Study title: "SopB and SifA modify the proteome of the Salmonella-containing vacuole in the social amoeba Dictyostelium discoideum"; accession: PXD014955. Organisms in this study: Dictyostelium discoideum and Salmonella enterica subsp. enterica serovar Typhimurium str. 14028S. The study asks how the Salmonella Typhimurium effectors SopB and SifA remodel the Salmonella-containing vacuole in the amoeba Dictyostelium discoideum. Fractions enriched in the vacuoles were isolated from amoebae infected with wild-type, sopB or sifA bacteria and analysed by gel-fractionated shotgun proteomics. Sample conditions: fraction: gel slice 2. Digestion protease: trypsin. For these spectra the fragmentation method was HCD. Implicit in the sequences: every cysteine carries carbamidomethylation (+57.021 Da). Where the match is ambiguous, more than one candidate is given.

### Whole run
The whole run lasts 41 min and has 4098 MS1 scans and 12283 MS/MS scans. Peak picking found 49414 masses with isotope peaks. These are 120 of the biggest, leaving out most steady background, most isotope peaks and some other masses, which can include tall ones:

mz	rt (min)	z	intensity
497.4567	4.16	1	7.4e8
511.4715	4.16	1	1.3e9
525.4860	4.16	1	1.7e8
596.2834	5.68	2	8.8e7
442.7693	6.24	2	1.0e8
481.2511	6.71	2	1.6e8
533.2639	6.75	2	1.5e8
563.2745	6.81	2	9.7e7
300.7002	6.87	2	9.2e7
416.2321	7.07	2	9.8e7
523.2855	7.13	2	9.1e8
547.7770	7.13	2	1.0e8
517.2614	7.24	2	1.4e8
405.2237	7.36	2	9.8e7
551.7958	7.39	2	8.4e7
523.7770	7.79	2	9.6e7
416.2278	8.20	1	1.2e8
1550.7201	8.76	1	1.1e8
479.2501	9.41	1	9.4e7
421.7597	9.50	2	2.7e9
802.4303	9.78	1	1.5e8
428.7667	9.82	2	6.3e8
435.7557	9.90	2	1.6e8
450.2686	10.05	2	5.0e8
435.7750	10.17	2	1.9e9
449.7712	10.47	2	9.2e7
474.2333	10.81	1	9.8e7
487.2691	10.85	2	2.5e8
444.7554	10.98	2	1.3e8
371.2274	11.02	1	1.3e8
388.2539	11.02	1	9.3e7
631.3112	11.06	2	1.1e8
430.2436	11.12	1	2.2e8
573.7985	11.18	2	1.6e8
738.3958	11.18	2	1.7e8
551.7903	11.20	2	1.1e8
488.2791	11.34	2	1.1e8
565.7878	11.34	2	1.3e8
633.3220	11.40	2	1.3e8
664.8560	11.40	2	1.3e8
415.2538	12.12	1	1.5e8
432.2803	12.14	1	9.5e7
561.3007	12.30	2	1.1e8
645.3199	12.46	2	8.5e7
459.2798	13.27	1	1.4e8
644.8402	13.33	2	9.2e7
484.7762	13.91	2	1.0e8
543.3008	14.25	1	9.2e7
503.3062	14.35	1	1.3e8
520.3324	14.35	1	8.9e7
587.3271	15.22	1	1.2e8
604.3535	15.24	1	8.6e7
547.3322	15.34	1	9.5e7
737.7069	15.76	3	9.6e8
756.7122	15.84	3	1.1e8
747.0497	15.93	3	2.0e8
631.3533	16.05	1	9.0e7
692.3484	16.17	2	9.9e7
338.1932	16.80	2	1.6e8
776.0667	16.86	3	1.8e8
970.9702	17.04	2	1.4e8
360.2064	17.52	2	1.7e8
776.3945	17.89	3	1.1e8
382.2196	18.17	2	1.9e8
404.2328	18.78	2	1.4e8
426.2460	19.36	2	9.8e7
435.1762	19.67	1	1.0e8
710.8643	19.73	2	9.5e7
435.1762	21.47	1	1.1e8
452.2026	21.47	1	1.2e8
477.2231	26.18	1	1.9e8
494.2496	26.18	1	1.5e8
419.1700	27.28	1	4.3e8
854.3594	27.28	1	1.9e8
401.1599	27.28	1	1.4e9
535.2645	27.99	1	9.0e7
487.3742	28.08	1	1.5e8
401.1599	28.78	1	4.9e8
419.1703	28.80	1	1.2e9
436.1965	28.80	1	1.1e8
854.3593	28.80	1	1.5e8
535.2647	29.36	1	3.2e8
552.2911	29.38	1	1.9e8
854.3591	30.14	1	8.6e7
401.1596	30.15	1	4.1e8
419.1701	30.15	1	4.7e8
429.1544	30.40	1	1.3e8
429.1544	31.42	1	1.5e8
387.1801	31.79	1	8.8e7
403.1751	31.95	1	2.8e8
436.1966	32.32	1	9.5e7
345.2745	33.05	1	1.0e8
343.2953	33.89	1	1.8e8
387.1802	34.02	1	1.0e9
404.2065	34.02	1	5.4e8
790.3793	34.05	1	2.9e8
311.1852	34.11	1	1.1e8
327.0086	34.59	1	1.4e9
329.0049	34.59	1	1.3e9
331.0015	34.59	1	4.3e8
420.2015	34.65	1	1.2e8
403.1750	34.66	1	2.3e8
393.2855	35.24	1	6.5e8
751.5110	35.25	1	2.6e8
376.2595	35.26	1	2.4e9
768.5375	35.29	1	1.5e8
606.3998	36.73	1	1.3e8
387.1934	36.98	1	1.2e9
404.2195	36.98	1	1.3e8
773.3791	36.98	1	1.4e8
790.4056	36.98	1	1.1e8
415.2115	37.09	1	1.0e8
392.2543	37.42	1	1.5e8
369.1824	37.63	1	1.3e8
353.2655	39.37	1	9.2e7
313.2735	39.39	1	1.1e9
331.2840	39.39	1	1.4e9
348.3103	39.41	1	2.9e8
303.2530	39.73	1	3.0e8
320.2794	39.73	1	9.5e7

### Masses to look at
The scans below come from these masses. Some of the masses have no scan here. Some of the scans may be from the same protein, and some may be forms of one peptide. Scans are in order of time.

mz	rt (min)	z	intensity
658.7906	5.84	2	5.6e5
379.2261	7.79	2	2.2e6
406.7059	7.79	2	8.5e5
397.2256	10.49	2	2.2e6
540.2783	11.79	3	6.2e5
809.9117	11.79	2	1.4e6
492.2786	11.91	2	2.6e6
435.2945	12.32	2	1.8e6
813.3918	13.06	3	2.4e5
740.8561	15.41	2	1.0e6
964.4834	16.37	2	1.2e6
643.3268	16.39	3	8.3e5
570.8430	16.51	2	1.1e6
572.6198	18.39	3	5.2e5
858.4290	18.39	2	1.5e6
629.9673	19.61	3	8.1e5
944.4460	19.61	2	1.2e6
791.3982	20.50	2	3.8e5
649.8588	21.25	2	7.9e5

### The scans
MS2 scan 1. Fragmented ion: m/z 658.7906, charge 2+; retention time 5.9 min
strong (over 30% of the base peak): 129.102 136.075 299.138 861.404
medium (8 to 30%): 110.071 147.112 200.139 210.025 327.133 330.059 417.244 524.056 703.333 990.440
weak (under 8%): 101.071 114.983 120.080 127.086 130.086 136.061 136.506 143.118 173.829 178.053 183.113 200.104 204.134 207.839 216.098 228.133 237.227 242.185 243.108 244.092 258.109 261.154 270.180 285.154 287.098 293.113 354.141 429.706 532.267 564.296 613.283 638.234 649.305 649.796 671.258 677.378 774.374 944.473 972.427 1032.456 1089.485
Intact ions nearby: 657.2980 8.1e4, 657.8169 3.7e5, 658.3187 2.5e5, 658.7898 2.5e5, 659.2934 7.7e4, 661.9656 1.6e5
Sequence: YYESAGNN[+0.9840]GAAAK, very strong
Explained peaks: 147.112 [y1], 417.244 [y5], 532.267 [y6], 703.333 [y8], 774.374 [y9], 861.404 [y10], 990.440 [y11], 327.133 [b2], 671.258 [b6], 129.102 [y1-H2O], 130.086 [y1-NH3], 200.139 [y2-H2O], 972.427 [y11-H2O], 299.138 [a2], 200.104 [GAA internal], 216.098 [SAG internal], 243.108 [AGN internal], 244.092 [N[+0.9840]GA internal], 287.098 [GNN[+0.9840] internal], 293.113 [YE internal], 136.075 [Imm-Y]

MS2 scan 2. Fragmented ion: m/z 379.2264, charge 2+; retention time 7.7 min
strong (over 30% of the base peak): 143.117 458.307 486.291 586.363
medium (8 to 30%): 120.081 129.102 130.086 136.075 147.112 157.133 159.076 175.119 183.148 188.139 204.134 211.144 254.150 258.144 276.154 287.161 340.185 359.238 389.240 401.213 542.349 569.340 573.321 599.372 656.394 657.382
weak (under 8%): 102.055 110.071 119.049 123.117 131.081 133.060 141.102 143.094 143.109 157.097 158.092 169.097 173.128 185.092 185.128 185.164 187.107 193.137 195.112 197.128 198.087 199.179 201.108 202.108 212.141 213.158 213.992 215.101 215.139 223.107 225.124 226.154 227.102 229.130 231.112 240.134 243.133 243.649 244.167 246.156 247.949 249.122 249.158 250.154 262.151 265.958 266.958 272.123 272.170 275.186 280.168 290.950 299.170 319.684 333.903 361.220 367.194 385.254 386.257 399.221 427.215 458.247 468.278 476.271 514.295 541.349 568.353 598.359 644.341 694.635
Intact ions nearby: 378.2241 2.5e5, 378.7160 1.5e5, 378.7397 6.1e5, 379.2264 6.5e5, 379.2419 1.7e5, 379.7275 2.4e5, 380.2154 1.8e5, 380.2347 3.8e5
Sequence: TGLPLEK, very strong
Explained peaks: 147.112 [y1], 276.154 [y2], 389.240 [y3], 486.291 [y4], 243.649 [y4++], 599.372 [y5], 656.394 [y6], 159.076 [b2], 129.102 [y1-H2O], 130.086 [y1-NH3], 258.144 [y2-H2O], 468.278 [y4-H2O], 254.150 [b3-H2O], 131.081 [a2], 244.167 [a3], 340.185 [PLE internal], 102.055 [Imm-E]

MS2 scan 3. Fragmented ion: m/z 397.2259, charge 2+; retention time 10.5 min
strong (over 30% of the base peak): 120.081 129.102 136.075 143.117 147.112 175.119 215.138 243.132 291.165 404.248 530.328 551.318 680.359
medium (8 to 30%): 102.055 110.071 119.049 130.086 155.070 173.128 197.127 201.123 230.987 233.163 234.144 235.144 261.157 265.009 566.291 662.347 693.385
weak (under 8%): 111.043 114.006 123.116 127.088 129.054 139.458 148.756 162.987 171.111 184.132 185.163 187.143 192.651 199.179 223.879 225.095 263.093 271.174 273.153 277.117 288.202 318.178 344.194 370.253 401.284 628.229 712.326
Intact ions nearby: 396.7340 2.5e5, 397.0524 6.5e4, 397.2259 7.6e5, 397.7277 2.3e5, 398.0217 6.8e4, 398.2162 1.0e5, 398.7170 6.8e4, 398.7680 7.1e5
Sequence: LEFIGSK, very strong
Explained peaks: 147.112 [y1], 234.144 [y2], 291.165 [y3], 404.248 [y4], 551.318 [y5], 680.359 [y6], 243.132 [b2], 129.102 [y1-H2O], 130.086 [y1-NH3], 273.153 [y3-H2O], 662.347 [y6-H2O], 215.138 [a2], 143.117 [IG-CO internal], 171.111 [IG internal], 233.163 [FI-CO internal], 261.157 [FI internal], 277.117 [EF internal], 318.178 [FIG internal], 102.055 [Imm-E], 120.081 [Imm-F]

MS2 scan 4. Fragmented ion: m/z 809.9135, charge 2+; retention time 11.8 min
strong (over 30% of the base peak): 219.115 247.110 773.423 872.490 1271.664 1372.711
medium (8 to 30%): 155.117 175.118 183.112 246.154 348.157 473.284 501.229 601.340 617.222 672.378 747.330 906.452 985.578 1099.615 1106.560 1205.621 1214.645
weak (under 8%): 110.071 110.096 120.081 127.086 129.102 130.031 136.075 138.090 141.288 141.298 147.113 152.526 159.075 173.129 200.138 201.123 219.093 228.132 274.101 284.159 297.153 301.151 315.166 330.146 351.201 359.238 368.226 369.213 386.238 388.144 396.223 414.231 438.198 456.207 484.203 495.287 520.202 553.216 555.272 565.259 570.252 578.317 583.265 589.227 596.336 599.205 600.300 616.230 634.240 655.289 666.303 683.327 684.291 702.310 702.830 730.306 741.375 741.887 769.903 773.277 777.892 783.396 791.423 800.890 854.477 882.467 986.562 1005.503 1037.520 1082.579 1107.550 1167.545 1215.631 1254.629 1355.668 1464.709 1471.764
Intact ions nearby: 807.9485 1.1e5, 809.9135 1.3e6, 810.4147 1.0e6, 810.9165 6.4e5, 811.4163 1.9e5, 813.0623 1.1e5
Sequence: M[+15.9949]VTGDNLVTAQNIAR, very strong
Explained peaks: 175.118 [y1], 246.154 [y2], 359.238 [y3], 473.284 [y4], 601.340 [y5], 672.378 [y6], 773.423 [y7], 872.490 [y8], 985.578 [y9], 1099.615 [y10], 1214.645 [y11], 1271.664 [y12], 1372.711 [y13], 247.110 [b2], 348.157 [b3], 520.202 [b5], 747.330 [b7], 854.477 [y8-H2O], 1254.629 [y12-NH3], 183.112 [b2-CH4SO], 284.159 [b3-CH4SO], 330.146 [b3-H2O], 456.207 [b5-CH4SO], 570.252 [b6-CH4SO], 617.222 [b6-NH3], 730.306 [b7-NH3], 219.115 [a2], 159.075 [TG internal], 173.129 [VT-CO internal], 201.123 [VT internal], 274.101 [TGD internal], 301.151 [TAQ internal], 388.144 [TGDN internal]
Further peaks fit a co-eluting peptide: LGGSVVTVDNVSSSVAK, charge 2, m/z 809.93; its peaks: 147.113 [y1], 228.132 [b3], 315.166 [b4], 414.231 [b5], 791.423 [y8], 906.452 [y9], 1106.560 [y11]

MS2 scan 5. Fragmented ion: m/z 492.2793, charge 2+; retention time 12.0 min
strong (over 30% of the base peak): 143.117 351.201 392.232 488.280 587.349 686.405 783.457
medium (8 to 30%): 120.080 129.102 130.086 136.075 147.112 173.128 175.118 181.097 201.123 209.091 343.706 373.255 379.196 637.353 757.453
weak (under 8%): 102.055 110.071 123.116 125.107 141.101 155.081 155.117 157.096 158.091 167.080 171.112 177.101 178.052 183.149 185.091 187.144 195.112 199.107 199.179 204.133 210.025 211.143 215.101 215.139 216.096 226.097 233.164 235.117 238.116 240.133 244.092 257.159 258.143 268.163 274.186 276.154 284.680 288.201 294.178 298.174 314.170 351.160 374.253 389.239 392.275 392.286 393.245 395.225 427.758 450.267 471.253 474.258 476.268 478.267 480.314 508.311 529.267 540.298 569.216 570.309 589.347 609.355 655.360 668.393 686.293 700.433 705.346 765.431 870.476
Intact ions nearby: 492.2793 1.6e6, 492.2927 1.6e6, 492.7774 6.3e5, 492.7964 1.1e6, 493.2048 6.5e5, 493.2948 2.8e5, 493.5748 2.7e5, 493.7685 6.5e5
Sequence: EPGLVDVVR, very strong
Explained peaks: 175.118 [y1], 274.186 [y2], 373.255 [y3], 488.280 [y4], 587.349 [y5], 294.178 [y5++], 700.433 [y6], 757.453 [y7], 427.758 [y8++], 158.091 [y1-NH3], 257.159 [y2-NH3], 471.253 [y4-NH3], 209.091 [b2-H2O], 379.196 [b4-H2O], 478.267 [b5-H2O], 102.055 [a1], 199.107 [a2], 268.163 [PGL internal], 314.170 [VDV internal]

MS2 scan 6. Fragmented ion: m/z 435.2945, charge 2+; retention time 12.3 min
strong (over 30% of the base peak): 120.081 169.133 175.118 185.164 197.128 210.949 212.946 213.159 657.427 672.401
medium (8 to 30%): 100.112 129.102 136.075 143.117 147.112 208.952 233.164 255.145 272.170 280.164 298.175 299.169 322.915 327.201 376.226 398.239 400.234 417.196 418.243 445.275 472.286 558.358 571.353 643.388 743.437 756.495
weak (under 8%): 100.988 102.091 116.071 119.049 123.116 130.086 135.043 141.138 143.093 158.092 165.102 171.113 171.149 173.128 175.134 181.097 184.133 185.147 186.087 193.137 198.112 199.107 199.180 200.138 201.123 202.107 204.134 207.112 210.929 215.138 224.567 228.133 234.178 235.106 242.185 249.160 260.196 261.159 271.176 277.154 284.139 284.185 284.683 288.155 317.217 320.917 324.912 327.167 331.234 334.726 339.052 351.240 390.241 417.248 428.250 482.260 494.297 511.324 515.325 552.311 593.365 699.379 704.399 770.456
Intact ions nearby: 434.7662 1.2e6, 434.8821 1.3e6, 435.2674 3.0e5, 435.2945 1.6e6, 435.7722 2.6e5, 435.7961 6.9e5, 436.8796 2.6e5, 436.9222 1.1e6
Sequence: LVVINALK, very strong
Explained peaks: 147.112 [y1], 260.196 [y2], 331.234 [y3], 445.275 [y4], 558.358 [y5], 657.427 [y6], 756.495 [y7], 213.159 [b2], 129.102 [y1-H2O], 130.086 [y1-NH3], 242.185 [y2-H2O], 428.250 [y4-NH3], 593.365 [b6-NH3], 185.164 [a2], 299.169 [INA internal], 327.201 [VIN internal], 398.239 [VINA internal]

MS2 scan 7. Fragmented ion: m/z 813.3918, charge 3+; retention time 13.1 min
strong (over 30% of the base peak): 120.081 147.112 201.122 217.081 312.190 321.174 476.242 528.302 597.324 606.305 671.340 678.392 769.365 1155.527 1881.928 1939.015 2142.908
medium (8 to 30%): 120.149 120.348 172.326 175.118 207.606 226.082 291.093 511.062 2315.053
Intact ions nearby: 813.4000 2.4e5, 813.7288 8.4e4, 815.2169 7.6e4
Sequence: HVQSILTDGM[+15.9949]AINSNAYEGVSSK isolated at M+1, strong
Explained peaks: 147.112 [y1], 321.174 [y3], 606.305 [y6], 769.365 [y7], 1155.527 [y11], 678.392 [b6], 476.242 [b9++]

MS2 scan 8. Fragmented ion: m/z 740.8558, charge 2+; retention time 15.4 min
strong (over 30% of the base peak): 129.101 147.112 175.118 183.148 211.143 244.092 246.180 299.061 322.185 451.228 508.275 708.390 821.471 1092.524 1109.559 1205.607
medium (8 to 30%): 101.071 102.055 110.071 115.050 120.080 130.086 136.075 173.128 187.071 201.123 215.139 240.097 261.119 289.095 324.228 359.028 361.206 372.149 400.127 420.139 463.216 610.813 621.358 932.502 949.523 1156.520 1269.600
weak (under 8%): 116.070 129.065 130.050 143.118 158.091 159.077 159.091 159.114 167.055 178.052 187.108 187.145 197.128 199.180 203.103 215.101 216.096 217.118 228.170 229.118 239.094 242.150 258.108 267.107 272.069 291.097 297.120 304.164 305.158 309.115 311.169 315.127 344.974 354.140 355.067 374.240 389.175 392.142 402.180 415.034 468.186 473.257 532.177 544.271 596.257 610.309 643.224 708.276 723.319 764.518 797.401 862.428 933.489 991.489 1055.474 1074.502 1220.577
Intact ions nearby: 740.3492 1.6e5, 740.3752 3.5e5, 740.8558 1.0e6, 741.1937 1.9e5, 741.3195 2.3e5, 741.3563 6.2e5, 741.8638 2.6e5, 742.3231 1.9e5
Sequence: GGEQCQISIFDVK, very strong
Explained peaks: 147.112 [y1], 246.180 [y2], 361.206 [y3], 508.275 [y4], 621.358 [y5], 708.390 [y6], 821.471 [y7], 949.523 [y8], 1109.559 [y9], 115.050 [b2], 244.092 [b3], 372.149 [b4], 532.177 [b5], 129.101 [y1-H2O], 130.086 [y1-NH3], 228.170 [y2-H2O], 932.502 [y8-NH3], 1092.524 [y9-NH3], 610.309 [y10-H2O++], 354.140 [b4-H2O], 216.096 [a3], 159.077 [GE-CO internal], 173.128 [IS-CO internal], 187.071 [GE internal], 187.108 [DV-CO internal], 201.123 [IS internal], 215.101 [DV internal], 240.097 [EQ-H2O internal], 242.150 [QI internal], 258.108 [EQ internal], 289.095 [QC internal], 297.120 [GEQ-H2O internal], 315.127 [GEQ internal], 402.180 [CQI internal], 463.216 [SIFD internal], 101.071 [Imm-Q], 102.055 [Imm-E], 120.080 [Imm-F]

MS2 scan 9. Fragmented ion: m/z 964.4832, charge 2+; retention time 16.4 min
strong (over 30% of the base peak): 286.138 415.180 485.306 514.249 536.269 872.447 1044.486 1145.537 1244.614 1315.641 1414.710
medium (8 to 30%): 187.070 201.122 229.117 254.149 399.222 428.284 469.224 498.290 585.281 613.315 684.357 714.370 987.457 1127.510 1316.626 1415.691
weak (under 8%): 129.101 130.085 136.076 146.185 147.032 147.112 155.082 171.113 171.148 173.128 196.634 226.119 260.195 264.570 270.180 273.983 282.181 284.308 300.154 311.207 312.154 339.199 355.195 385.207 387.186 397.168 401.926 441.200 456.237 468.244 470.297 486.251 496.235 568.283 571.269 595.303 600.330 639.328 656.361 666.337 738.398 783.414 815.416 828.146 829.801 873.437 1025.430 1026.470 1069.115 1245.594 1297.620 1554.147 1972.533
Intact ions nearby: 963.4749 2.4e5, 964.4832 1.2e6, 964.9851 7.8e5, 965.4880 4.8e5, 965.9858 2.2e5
Sequence: DLGEVVAVTGDGTNDGPALK, very strong
Explained peaks: 147.112 [y1], 260.195 [y2], 428.284 [y4], 485.306 [y5], 600.330 [y6], 714.370 [y7], 815.416 [y8], 872.447 [y9], 987.457 [y10], 1044.486 [y11], 1145.537 [y12], 1244.614 [y13], 1315.641 [y14], 1414.710 [y15], 229.117 [b2], 286.138 [b3], 415.180 [b4], 514.249 [b5], 613.315 [b6], 684.357 [b7], 783.414 [b8], 129.101 [y1-H2O], 130.085 [y1-NH3], 1026.470 [y11-H2O], 1297.620 [y14-H2O], 397.168 [b4-H2O], 496.235 [b5-H2O], 595.303 [b6-H2O], 666.337 [b7-H2O], 201.122 [a2], 387.186 [a4], 486.251 [a5], 656.361 [a7], 155.082 [GP internal], 171.113 [LG internal], 187.070 [GE internal], 226.119 [GPA internal], 270.180 [VVA internal], 282.181 [PAL internal], 300.154 [LGE internal], 339.199 [GPAL internal], 385.207 [GEVV internal], 399.222 [LGEV internal]

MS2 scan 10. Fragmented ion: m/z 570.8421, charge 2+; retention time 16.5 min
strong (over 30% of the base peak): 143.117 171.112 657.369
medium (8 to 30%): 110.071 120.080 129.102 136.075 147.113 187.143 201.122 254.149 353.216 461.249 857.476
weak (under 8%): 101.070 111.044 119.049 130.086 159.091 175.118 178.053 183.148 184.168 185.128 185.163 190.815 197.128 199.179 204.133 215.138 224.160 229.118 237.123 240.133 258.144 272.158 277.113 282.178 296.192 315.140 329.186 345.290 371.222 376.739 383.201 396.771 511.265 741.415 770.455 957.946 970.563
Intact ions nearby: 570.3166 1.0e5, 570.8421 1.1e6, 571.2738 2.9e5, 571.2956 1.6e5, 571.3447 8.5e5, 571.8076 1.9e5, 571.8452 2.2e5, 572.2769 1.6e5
Sequence: VALSIPVWQK, very strong
Explained peaks: 147.113 [y1], 461.249 [y3], 657.369 [y5], 329.186 [y5++], 770.455 [y6], 857.476 [y7], 970.563 [y8], 171.112 [b2], 371.222 [b4], 129.102 [y1-H2O], 130.086 [y1-NH3], 258.144 [y2-NH3], 353.216 [b4-H2O], 143.117 [a2], 185.128 [AL internal], 197.128 [PV internal], 201.122 [LS internal], 254.149 [ALS-H2O internal], 272.158 [ALS internal], 315.140 [WQ internal], 511.265 [PVWQ internal], 101.070 [Imm-Q], 159.091 [Imm-W]

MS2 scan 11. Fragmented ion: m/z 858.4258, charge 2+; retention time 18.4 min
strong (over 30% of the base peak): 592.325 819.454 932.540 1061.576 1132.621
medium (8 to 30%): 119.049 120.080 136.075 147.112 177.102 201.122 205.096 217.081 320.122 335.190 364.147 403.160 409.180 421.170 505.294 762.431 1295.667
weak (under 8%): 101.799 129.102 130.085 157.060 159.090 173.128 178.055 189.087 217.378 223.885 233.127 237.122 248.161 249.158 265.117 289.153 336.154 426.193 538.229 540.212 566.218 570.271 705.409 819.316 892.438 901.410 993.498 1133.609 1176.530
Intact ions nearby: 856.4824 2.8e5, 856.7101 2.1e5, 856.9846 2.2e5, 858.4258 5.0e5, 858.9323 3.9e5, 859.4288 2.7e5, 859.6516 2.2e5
Sequence: GFDTYAELGGLSGLSTK, very strong
Explained peaks: 147.112 [y1], 248.161 [y2], 335.190 [y3], 505.294 [y5], 592.325 [y6], 705.409 [y7], 762.431 [y8], 819.454 [y9], 932.540 [y10], 1061.576 [y11], 1132.621 [y12], 1295.667 [y13], 205.096 [b2], 320.122 [b3], 421.170 [b4], 129.102 [y1-H2O], 130.085 [y1-NH3], 403.160 [b4-H2O], 566.218 [b5-H2O], 177.102 [a2], 173.128 [LS-CO internal], 189.087 [ST internal], 201.122 [LS internal], 217.081 [DT internal], 237.122 [TY-CO internal], 265.117 [TY internal], 336.154 [TYA internal], 364.147 [FDT internal], 120.080 [Imm-F], 136.075 [Imm-Y]

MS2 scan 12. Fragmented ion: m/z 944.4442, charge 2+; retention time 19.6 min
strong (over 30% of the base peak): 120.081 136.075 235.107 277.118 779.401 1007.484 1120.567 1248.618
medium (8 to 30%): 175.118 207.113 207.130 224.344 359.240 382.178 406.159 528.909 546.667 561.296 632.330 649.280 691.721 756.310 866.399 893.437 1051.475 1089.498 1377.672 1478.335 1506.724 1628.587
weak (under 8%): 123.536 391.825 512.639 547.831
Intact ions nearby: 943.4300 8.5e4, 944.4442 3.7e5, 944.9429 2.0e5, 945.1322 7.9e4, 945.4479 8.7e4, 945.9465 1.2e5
Sequence: AYFEEQINNFASDALR, very strong
Explained peaks: 175.118 [y1], 359.240 [y3], 561.296 [y5], 632.330 [y6], 779.401 [y7], 893.437 [y8], 1007.484 [y9], 1120.567 [y10], 1248.618 [y11], 1377.672 [y12], 1506.724 [y13], 235.107 [b2], 382.178 [b3], 207.113 [a2], 277.118 [FE internal], 406.159 [FEE internal], 120.081 [Imm-F], 136.075 [Imm-Y]

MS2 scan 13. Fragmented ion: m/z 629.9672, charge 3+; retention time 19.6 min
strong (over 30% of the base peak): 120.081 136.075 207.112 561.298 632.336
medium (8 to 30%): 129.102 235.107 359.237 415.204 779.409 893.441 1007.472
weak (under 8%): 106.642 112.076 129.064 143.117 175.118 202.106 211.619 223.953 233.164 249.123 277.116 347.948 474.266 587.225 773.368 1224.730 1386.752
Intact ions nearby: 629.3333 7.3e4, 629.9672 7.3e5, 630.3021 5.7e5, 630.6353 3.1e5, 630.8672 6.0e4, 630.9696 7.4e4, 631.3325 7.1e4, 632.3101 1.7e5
Same neutral mass as scan 12, at another charge and at about the same time. Recurring here: that scan's b2, y1, y3, y5, y6, y7, y8 and y9.
Sequence: AYFEEQINNFASDALR, very strong
Explained peaks: 175.118 [y1], 359.237 [y3], 474.266 [y4], 561.298 [y5], 632.336 [y6], 779.409 [y7], 893.441 [y8], 1007.472 [y9], 235.107 [b2], 207.112 [a2], 249.123 [FE-CO internal], 277.116 [FE internal], 120.081 [Imm-F], 136.075 [Imm-Y]

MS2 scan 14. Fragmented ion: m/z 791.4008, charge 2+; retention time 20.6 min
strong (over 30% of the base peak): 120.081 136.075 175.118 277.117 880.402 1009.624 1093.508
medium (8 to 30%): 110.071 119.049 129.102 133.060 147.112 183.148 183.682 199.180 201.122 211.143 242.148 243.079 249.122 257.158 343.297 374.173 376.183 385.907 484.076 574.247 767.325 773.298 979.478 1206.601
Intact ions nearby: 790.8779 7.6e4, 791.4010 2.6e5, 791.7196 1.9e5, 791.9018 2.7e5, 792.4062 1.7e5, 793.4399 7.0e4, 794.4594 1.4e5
Sequence: FEVLNVLEFNSDR, strong
Explained peaks: 175.118 [y1], 767.325 [y6], 880.402 [y7], 979.478 [y8], 1093.508 [y9], 1206.601 [y10], 277.117 [b2], 376.183 [b3], 249.122 [a2], 120.081 [Imm-F]

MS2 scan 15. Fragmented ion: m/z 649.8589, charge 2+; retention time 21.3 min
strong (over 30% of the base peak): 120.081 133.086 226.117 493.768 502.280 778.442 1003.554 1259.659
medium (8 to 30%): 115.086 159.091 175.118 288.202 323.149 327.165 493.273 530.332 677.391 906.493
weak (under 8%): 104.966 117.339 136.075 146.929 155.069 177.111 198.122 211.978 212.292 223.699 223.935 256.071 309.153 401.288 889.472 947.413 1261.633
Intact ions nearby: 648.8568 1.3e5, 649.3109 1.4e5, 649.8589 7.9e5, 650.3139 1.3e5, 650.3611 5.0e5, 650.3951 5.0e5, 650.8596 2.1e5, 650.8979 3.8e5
Sequence: [-17.0265]-QAIPQTFEILR, very strong
Explained peaks: 175.118 [y1], 288.202 [y2], 401.288 [y3], 530.332 [y4], 677.391 [y5], 778.442 [y6], 906.493 [y7], 1003.554 [y8], 502.280 [y8++], 889.472 [y7-NH3], 493.273 [y8-H2O++], 493.768 [y8-NH3++], 198.122 [PQ-CO internal], 226.117 [PQ internal], 309.153 [PQT-H2O internal], 327.165 [PQT internal], 120.081 [Imm-F]

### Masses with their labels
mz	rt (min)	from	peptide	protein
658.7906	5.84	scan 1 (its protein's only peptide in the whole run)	YYESAGNN[+0.9840]GAAAK	eif3C (rests on one peptide)
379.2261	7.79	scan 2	TGLPLEK	patA
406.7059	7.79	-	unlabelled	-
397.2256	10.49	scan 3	LEFIGSK	patA
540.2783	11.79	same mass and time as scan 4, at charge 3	M[+15.9949]VTGDNLVTAQNIAR	patA
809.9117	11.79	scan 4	M[+15.9949]VTGDNLVTAQNIAR	patA
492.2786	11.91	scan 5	EPGLVDVVR	patA
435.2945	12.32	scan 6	LVVINALK	patA
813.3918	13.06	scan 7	HVQSILTDGM[+15.9949]AINSNAYEGVSSK isolated at M+1	patA
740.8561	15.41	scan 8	GGEQCQISIFDVK	patA
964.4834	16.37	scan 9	DLGEVVAVTGDGTNDGPALK	patA
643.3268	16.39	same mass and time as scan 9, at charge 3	DLGEVVAVTGDGTNDGPALK	patA
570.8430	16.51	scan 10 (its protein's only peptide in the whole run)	VALSIPVWQK	eif3C (rests on one peptide)
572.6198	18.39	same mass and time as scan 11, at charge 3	GFDTYAELGGLSGLSTK	patA
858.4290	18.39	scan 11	GFDTYAELGGLSGLSTK	patA
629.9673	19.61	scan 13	AYFEEQINNFASDALR	patA
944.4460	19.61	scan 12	AYFEEQINNFASDALR	patA
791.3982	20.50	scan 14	FEVLNVLEFNSDR	Phospholipid-transporting ATPase (Q55E61)
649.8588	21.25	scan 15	[-17.0265]-QAIPQTFEILR	Phospholipid-transporting ATPase (Q55E61)

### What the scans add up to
- Scans 1 and 10: 2 peptides of Eukaryotic translation initiation factor 3 subunit C (eif3C, Q54X97). These scans cover residues 380-389 and 474-486 of its 936 residues.
- Scans 2, 3, 4, 5, 6, 7, 8, 9, 11, 12 and 13: 10 peptides of Calcium-transporting ATPase PAT1 (patA, P54678). These scans cover residues 35-51, 58-64, 173-185, 419-441, 444-450, 531-546, 602-616, 668-687, 1077-1084 and 1091-1099 of its 1115 residues.
- Scans 14 and 15: 2 peptides of Phospholipid-transporting ATPase (DDB_G0269380, Q55E61). These scans cover residues 327-337 and 681-693 of its 1313 residues.